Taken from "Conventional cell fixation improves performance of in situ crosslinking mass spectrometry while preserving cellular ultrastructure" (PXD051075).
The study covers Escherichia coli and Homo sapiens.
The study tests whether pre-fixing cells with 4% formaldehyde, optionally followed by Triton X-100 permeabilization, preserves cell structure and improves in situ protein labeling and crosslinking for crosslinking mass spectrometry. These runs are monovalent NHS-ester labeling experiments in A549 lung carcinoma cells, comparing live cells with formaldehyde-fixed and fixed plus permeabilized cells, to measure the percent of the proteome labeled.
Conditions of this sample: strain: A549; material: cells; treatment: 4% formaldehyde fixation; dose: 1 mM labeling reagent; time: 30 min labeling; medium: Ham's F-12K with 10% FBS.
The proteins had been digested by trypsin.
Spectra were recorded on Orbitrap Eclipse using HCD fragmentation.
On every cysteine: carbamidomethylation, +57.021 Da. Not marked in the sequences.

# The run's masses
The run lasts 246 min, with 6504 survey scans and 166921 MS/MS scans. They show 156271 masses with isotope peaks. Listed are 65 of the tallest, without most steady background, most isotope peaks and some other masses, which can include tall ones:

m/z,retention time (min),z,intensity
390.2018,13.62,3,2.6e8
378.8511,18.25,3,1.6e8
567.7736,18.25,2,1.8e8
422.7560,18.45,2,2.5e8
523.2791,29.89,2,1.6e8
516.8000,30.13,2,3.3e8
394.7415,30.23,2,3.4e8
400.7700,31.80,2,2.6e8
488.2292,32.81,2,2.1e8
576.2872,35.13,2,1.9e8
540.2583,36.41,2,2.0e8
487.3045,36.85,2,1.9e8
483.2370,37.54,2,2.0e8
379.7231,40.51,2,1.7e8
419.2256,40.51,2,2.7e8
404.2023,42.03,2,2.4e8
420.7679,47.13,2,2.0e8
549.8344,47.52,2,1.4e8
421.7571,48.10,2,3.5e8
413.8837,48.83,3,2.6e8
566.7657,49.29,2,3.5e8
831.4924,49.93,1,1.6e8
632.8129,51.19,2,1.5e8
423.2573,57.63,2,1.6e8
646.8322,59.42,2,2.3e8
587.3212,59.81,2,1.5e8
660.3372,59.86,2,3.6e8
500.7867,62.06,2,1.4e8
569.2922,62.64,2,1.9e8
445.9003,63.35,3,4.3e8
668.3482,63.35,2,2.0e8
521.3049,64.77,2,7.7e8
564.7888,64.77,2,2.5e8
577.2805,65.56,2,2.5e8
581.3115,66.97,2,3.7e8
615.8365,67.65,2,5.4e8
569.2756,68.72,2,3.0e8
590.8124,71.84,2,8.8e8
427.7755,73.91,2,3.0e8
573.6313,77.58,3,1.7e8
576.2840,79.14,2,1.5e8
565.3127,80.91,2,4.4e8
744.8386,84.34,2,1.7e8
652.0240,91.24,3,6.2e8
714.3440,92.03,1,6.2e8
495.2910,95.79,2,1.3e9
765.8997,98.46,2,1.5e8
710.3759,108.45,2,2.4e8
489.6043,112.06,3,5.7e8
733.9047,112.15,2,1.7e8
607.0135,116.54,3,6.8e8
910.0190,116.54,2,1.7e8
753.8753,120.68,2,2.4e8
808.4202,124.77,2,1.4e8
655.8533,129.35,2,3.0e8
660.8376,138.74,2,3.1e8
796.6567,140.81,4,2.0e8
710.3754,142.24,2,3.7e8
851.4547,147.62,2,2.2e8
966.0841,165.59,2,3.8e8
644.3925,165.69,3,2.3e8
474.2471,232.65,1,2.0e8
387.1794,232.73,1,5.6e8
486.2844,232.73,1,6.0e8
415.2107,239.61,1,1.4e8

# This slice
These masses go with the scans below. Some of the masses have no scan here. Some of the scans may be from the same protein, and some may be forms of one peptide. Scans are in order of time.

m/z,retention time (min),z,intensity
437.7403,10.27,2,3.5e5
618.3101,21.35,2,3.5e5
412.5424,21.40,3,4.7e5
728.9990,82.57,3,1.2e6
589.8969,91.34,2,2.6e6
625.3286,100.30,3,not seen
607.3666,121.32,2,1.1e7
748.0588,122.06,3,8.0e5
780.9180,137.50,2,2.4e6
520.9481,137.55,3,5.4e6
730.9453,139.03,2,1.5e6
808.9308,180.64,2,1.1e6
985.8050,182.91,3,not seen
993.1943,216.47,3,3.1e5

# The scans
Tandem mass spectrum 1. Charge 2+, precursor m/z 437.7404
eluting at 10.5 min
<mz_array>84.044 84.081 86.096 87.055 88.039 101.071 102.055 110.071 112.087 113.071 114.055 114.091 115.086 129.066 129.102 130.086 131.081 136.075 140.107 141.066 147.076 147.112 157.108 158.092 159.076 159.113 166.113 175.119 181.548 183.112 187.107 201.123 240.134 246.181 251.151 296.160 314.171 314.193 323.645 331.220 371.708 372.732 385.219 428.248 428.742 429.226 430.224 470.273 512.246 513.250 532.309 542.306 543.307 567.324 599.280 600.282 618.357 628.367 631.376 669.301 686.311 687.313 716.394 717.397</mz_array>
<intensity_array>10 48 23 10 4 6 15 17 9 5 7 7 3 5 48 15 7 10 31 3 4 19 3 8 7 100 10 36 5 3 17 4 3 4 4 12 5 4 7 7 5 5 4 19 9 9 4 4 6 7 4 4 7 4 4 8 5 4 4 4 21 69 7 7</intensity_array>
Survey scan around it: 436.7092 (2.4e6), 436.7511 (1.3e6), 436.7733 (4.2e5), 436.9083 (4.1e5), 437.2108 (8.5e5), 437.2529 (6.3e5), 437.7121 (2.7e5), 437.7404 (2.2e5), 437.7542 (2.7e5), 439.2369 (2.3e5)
Matches: unidentified

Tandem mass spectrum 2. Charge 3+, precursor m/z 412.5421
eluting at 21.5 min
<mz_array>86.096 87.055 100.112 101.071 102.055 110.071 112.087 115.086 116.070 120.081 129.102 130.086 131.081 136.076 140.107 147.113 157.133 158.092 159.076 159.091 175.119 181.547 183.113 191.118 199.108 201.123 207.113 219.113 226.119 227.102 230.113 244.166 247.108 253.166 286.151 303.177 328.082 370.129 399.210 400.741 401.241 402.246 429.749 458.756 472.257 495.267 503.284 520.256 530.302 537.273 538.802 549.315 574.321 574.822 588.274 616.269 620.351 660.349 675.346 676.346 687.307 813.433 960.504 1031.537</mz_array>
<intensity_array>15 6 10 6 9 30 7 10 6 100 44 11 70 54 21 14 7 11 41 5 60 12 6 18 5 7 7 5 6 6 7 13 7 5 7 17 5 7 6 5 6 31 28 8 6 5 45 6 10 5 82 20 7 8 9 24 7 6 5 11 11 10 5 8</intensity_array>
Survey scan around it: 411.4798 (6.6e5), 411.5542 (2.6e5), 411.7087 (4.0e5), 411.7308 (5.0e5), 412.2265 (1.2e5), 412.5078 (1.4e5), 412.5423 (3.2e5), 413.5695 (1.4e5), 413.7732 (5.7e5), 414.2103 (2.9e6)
Matches: {"NRESEAFVQR": "confident"}
Ions assigned: 175.12 is y1, 303.18 is y2, 402.25 is y3, 549.32 is y4, 620.35 is y5, 616.27 is b5, 687.31 is b6, 158.09 is y1-NH3, 286.15 is y2-NH3, 87.06 is a1, 588.27 is a5, 101.07 is Imm-Q, 102.06 is Imm-E, 112.09 is Imm-R-NH3, 120.08 is Imm-F

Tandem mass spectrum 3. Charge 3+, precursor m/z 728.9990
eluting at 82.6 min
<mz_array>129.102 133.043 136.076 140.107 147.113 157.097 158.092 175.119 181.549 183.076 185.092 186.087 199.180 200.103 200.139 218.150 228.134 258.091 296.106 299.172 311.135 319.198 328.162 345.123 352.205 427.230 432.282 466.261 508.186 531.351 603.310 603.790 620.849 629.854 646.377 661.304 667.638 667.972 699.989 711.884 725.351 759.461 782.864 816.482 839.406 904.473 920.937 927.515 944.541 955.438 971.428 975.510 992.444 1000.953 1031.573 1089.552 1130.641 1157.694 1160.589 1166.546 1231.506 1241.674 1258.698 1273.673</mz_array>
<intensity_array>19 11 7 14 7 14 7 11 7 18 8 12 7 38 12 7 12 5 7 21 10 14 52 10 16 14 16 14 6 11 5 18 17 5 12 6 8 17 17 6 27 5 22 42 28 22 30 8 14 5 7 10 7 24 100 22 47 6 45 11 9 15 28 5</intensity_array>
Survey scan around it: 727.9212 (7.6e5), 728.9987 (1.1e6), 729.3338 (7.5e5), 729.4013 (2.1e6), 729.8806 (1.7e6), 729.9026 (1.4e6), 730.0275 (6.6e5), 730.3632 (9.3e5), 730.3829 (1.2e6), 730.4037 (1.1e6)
Matches: {"SPCYIDKDCDLDIVCRR": "confident"}
Ions assigned: 175.12 is y1, 352.21 is y5++, 466.26 is y7++, 603.79 is y9++, 661.30 is y10++, 725.35 is y11++, 782.86 is y12++, 839.41 is y13++, 920.94 is y14++, 1000.95 is y15++, 667.64 is y15+++, 699.99 is y16+++, 185.09 is b2, 345.12 is b3, 508.19 is b4, 158.09 is y1-NH3, 992.44 is y15-NH3++, 157.10 is a2, 133.04 is Imm-C(cam), 136.08 is Imm-Y, 667.97 is y15+++ isotope
Likely interfering peptide: AQQVSQGLDVLTAK (2+), giving 147.11 is y1, 200.10 is b2, 218.15 is y2, 319.20 is y3, 328.16 is b3, 427.23 is b4, 432.28 is y4, 531.35 is y5, 646.38 is y6, 759.46 is y7, 816.48 is y8, 944.54 is y9, 1031.57 is y10, 1130.64 is y11, 1258.70 is y12

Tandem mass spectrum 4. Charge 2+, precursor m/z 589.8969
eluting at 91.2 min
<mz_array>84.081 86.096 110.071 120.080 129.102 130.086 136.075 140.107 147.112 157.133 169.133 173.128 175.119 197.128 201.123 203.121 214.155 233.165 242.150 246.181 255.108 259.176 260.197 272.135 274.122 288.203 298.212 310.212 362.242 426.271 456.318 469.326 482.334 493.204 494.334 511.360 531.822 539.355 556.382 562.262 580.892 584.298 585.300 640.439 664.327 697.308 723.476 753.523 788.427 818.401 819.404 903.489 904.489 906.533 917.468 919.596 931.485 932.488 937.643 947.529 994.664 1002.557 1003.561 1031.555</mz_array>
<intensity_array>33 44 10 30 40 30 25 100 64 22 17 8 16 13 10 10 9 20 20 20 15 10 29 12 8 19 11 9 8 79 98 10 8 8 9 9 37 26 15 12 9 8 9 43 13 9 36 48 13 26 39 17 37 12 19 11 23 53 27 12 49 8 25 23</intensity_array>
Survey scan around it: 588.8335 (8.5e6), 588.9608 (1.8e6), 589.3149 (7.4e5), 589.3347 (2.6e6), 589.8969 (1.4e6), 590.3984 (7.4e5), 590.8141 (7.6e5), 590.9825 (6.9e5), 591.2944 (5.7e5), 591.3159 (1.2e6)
Matches: {"QLIK(prop)LPK(prop)VK": "tentative", "QLK(prop)ILPK(prop)VK": "doubtful"}
Ions assigned, assuming the first: 147.11 is y1, 246.18 is y2, 640.44 is y5, 937.64 is y7, 469.33 is y7++, 242.15 is b2, 539.36 is b4, 129.10 is y1-H2O, 130.09 is y1-NH3, 214.16 is a2, 511.36 is a4, 580.89 is precursor-H2O++, 84.08 is Imm-K-NH3, 86.10 is Imm-L/I

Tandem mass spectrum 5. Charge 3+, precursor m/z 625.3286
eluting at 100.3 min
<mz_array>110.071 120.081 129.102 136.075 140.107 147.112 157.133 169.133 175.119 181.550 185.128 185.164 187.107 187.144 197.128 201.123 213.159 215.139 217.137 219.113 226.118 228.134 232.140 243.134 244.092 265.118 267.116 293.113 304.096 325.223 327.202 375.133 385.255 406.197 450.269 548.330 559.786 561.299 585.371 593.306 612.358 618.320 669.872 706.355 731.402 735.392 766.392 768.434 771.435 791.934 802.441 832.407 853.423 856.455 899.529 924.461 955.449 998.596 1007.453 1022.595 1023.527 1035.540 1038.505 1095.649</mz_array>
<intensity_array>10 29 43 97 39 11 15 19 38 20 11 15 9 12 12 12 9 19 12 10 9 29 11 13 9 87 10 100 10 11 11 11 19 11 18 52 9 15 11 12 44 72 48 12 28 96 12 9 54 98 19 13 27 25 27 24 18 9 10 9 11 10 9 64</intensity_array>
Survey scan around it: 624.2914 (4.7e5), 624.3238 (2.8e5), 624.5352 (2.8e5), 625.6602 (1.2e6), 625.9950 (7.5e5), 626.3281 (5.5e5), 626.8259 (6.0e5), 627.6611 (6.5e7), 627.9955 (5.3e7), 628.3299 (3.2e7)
Matches: {"DKQNK(prop)PTGFALGSIEGR": "doubtful", "DK(prop)QNKPTGFALGSIEGR": "doubtful"}
Ions assigned, assuming the first: 175.12 is y1, 232.14 is y2, 561.30 is y5, 618.32 is y6, 731.40 is y7, 802.44 is y8, 226.12 is b2-H2O, 120.08 is Imm-F

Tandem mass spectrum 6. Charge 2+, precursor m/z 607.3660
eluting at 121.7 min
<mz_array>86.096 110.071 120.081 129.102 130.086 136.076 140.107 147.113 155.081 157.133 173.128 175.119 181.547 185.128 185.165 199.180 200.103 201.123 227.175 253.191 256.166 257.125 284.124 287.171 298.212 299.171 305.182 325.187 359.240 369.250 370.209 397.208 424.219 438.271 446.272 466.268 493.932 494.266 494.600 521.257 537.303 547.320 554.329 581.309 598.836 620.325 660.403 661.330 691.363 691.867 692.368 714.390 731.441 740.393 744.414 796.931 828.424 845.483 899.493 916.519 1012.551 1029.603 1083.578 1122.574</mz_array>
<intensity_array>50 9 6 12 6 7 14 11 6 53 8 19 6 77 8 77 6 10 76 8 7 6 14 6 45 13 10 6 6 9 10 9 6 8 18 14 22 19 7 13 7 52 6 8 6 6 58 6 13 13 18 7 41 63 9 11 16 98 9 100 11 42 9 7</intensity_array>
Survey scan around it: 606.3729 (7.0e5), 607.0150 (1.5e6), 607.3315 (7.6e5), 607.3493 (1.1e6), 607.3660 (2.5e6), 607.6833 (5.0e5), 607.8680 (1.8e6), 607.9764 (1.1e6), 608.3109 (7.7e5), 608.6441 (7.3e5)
Matches: {"ALLANALTSALR": "confident"}
Ions assigned: 175.12 is y1, 359.24 is y3, 446.27 is y4, 547.32 is y5, 660.40 is y6, 731.44 is y7, 845.48 is y8, 916.52 is y9, 1029.60 is y10, 185.13 is b2, 298.21 is b3, 369.25 is b4, 554.33 is b6, 899.49 is y9-NH3, 466.27 is b5-NH3, 537.30 is b6-NH3, 157.13 is a2, 199.18 is LL-CO internal, 227.18 is LL internal, 257.13 is ANA internal, 299.17 is LAN internal, 370.21 is LANA internal, 86.10 is Imm-L/I

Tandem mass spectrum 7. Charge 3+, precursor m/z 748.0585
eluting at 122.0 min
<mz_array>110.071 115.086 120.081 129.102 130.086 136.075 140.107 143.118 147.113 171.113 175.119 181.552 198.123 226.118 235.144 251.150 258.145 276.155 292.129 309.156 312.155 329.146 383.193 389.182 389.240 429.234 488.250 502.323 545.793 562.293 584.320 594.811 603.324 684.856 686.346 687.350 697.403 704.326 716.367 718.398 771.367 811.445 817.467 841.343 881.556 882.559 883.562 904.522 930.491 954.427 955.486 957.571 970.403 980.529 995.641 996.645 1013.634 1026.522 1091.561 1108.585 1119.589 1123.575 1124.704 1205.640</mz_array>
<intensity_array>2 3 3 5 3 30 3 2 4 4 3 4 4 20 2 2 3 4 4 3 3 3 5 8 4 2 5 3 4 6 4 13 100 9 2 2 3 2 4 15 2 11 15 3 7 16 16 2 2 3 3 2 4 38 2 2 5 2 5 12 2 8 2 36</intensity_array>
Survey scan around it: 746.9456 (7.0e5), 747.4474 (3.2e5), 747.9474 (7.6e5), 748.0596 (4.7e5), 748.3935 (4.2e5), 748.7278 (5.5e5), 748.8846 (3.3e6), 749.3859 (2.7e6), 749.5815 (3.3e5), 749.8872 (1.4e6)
Matches: {"VAIHYINPPNPAK(prop)DNFTFK": "leaning"}
Ions assigned: 147.11 is y1, 771.37 is y6, 955.49 is y7, 1026.52 is y8, 1123.58 is y9, 562.29 is y9++, 716.37 is y12++, 171.11 is b2, 584.32 is b5, 697.40 is b6, 811.45 is b7, 1119.59 is b10, 129.10 is y1-H2O, 130.09 is y1-NH3, 143.12 is a2, 110.07 is Imm-H, 120.08 is Imm-F, 136.08 is Imm-Y

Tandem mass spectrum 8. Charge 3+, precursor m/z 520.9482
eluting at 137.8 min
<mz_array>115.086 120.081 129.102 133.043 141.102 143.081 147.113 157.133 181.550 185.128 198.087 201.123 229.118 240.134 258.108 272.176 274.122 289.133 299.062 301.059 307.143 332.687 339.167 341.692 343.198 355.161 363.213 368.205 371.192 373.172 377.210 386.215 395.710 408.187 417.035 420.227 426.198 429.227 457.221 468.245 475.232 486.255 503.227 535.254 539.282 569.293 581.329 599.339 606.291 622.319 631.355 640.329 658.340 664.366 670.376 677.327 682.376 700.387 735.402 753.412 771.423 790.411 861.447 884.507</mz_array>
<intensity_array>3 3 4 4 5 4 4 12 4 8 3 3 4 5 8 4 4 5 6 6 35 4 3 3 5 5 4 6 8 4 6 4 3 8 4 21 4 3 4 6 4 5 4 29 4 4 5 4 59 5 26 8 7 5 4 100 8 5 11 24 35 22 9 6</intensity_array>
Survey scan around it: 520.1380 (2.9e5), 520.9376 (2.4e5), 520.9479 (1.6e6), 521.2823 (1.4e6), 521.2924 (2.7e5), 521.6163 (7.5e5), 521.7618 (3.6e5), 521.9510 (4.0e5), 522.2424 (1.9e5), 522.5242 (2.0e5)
Matches: {"EKDILTAIAADLCK": "confident"}
Ions assigned: 147.11 is y1, 307.14 is y2, 420.23 is y3, 535.25 is y4, 606.29 is y5, 677.33 is y6, 339.17 is y6++, 790.41 is y7, 395.71 is y7++, 861.45 is y8, 373.17 is b3, 486.26 is b4, 599.34 is b5, 700.39 is b6, 771.42 is b7, 386.22 is b7++, 884.51 is b8, 129.10 is y1-H2O, 289.13 is y2-H2O, 240.13 is b2-H2O, 355.16 is b3-H2O, 468.25 is b4-H2O, 581.33 is b5-H2O, 682.38 is b6-H2O, 341.69 is b6-H2O++, 753.41 is b7-H2O, 377.21 is b7-H2O++, 115.09 is AA-CO internal, 143.08 is AA internal, 157.13 is AI-CO internal, 185.13 is AI internal, 201.12 is DI-CO internal, 229.12 is DI internal, 258.11 is AAD internal, 274.12 is LC internal, 371.19 is IAAD internal, 133.04 is Imm-C(cam)

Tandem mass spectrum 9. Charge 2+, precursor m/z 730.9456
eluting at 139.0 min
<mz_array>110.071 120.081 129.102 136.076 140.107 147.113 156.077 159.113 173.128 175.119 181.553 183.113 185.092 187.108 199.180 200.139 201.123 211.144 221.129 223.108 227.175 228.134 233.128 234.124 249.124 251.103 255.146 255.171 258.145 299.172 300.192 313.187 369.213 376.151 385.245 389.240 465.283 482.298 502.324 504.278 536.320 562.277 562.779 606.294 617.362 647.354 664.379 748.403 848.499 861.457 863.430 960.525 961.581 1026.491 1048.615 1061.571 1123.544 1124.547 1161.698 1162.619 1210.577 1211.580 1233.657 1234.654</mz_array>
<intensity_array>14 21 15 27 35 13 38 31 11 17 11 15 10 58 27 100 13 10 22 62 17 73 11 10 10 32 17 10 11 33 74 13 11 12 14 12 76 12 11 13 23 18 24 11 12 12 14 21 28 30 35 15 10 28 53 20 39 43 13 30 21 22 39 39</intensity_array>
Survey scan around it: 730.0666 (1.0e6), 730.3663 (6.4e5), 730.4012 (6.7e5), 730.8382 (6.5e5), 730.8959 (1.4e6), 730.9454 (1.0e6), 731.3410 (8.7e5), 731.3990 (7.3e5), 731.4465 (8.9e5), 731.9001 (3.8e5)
Matches: {"SVLISLK(prop)QAPLVH": "fairly confident"}
Ions assigned: 156.08 is y1, 255.15 is y2, 465.28 is y4, 536.32 is y5, 664.38 is y6, 848.50 is y7, 961.58 is y8, 1048.62 is y9, 1161.70 is y10, 187.11 is b2, 300.19 is b3, 647.35 is y6-NH3, 482.30 is b5-H2O, 159.11 is a2, 385.25 is SLK(prop) internal, 110.07 is Imm-H

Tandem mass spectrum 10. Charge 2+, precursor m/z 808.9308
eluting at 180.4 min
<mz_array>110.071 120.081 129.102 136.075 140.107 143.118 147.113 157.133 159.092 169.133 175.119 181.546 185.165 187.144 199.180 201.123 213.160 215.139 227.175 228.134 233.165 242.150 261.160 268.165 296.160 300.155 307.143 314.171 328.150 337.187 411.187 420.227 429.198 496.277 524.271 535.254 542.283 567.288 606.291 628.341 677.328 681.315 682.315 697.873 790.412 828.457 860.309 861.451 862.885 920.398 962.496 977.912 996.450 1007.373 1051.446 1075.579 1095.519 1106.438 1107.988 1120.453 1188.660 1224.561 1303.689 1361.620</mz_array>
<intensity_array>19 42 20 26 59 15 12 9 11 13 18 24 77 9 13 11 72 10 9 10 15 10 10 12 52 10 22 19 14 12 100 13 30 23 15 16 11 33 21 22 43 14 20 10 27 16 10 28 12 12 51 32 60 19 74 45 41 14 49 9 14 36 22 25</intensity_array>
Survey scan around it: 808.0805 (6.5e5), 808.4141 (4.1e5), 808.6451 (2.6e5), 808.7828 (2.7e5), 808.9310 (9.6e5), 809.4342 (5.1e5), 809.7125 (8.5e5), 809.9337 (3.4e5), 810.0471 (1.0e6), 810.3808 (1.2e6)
Relative to scan 8, the neutral mass is about 56.02 Da heavier. Recurring here: that scan's y1, y2, y3, y4, y5, y6, y7 and y8. Shifted by that mass: that scan's b3 to 429.20, b4 to 542.28.
Matches: {"EK(prop)DILTAIAADLCK": "fairly confident"}
Ions assigned: 147.11 is y1, 307.14 is y2, 420.23 is y3, 535.25 is y4, 606.29 is y5, 677.33 is y6, 790.41 is y7, 861.45 is y8, 962.50 is y9, 1075.58 is y10, 1188.66 is y11, 1303.69 is y12, 314.17 is b2, 429.20 is b3, 542.28 is b4, 129.10 is y1-H2O, 296.16 is b2-H2O, 411.19 is b3-H2O, 524.27 is b4-H2O, 300.16 is ADL internal

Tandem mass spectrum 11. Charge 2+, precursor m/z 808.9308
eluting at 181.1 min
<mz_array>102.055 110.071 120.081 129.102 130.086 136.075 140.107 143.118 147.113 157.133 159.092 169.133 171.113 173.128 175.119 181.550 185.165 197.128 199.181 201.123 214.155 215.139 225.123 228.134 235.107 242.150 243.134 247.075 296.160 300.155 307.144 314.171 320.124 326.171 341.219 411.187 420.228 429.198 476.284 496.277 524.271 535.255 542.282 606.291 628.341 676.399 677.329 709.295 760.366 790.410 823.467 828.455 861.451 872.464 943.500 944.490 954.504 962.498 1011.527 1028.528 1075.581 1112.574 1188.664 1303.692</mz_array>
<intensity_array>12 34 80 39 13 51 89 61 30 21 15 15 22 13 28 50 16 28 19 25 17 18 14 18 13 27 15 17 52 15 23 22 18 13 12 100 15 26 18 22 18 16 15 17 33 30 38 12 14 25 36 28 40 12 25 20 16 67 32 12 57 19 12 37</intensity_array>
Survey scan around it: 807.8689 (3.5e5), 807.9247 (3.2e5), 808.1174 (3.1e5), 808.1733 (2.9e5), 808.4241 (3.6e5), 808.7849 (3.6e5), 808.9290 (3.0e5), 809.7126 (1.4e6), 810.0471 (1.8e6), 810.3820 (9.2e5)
Same precursor as scan 10. The peaks in common include that scan's y5, y6, y7, y8, y9, y10, y11 and y12.
Matches: {"EK(prop)DILTAIAADLCK": "fairly confident"}
Ions assigned: 147.11 is y1, 307.14 is y2, 420.23 is y3, 535.26 is y4, 606.29 is y5, 677.33 is y6, 790.41 is y7, 861.45 is y8, 962.50 is y9, 1075.58 is y10, 1188.66 is y11, 1303.69 is y12, 314.17 is b2, 429.20 is b3, 542.28 is b4, 129.10 is y1-H2O, 130.09 is y1-NH3, 944.49 is y9-H2O, 296.16 is b2-H2O, 411.19 is b3-H2O, 524.27 is b4-H2O, 102.06 is a1, 300.16 is ADL internal

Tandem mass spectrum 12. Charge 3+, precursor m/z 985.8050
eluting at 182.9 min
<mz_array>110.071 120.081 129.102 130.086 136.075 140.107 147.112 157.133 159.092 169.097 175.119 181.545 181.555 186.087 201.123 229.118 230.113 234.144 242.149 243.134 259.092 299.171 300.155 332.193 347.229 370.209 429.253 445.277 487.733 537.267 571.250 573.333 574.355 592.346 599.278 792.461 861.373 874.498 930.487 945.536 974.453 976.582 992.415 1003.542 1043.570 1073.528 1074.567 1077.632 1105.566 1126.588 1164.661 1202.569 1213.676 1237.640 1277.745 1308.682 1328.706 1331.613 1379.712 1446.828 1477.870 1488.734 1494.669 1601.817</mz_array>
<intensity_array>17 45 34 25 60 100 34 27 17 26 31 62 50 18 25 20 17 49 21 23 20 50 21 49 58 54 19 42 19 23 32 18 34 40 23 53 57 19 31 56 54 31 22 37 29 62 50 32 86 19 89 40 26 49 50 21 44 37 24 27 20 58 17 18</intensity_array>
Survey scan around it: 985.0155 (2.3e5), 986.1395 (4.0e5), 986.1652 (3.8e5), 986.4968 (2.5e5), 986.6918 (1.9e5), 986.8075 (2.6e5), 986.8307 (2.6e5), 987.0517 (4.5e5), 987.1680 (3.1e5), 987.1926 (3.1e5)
Matches: {"HSSSTVFDLVEEYENICGSQVNILSK": "confident"}
Ions assigned: 147.11 is y1, 234.14 is y2, 347.23 is y3, 574.36 is y5, 945.54 is y9, 1105.57 is y10, 599.28 is b6, 861.37 is b8, 974.45 is b9, 487.73 is b9++, 1073.53 is b10, 537.27 is b10++, 1202.57 is b11, 1331.61 is b12, 1494.67 is b13, 129.10 is y1-H2O, 130.09 is y1-NH3, 110.07 is Imm-H, 120.08 is Imm-F, 136.08 is Imm-Y
Likely interfering peptide: ALNALCDGLIDELNQALK (2+), giving 299.17 is b3, 370.21 is b4, 573.33 is y5, 930.49 is y8, 1043.57 is y9, 1213.68 is y11, 1328.71 is y12, 1488.73 is y13, 1601.82 is y14

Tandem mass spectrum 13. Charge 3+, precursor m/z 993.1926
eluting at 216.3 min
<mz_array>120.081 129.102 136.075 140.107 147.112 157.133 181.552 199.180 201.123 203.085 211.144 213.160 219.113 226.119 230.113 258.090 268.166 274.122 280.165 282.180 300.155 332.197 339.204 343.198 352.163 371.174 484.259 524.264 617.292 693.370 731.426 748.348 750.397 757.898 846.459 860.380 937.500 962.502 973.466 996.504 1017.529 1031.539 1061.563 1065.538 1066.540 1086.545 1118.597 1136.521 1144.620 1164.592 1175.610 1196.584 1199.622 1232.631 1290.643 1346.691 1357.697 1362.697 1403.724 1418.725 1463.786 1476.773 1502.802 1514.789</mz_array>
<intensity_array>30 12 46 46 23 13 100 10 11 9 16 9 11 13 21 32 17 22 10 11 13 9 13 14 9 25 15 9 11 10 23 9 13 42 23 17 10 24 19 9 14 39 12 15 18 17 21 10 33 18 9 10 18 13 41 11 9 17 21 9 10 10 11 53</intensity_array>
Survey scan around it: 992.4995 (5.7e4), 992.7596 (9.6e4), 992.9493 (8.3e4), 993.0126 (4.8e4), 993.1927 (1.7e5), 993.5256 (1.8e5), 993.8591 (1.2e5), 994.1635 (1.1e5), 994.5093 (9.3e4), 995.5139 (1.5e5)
Matches: {"LLPQYLDQDLYIVIN(deam)GGVEETTELLK": "fairly confident"}
Ions assigned: 147.11 is y1, 962.50 is y8, 1061.56 is y9, 1118.60 is y10, 1175.61 is y11, 1290.64 is y12, 1403.72 is y13, 1502.80 is y14, 1086.55 is b9, 1199.62 is b10, 1362.70 is b11, 129.10 is y1-H2O, 693.37 is y13-H2O++, 937.50 is y17-H2O++, 199.18 is a2, 339.20 is LPQ internal, 617.29 is PQYLD internal, 136.08 is Imm-Y

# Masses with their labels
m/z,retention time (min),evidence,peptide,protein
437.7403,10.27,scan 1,unlabelled,-
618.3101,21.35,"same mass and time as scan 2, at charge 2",NRESEAFVQR,TIMM29
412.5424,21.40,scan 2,NRESEAFVQR,TIMM29
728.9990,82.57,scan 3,SPCYIDKDCDLDIVCRR,ALDH3A2
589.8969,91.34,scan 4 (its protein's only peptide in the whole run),QLIK(prop)LPK(prop)VK (uncertain),"GALNT14, if the peptide is right (rests on one peptide)"
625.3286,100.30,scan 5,DKQNK(prop)PTGFALGSIEGR (only a guess),"RAE1, if the peptide is right"
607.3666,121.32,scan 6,ALLANALTSALR,TMEM33
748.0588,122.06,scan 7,VAIHYINPPNPAK(prop)DNFTFK (uncertain),"RAE1, if the peptide is right"
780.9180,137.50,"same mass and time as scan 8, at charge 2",EKDILTAIAADLCK,ALDH3A2
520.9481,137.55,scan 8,EKDILTAIAADLCK,ALDH3A2
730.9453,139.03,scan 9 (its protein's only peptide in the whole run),SVLISLK(prop)QAPLVH,CLTA (rests on one peptide)
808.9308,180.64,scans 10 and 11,EK(prop)DILTAIAADLCK,ALDH3A2
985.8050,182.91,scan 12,HSSSTVFDLVEEYENICGSQVNILSK,NUP107
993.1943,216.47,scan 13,LLPQYLDQDLYIVIN(deam)GGVEETTELLK,ALDH3A2

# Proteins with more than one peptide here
- Scans 3, 8, 10, 11 and 13: 3 peptides of Aldehyde dehydrogenase family 3 member A2 (ALDH3A2, P51648). These scans cover residues 38-51, 150-175 and 212-228 of its 485 residues.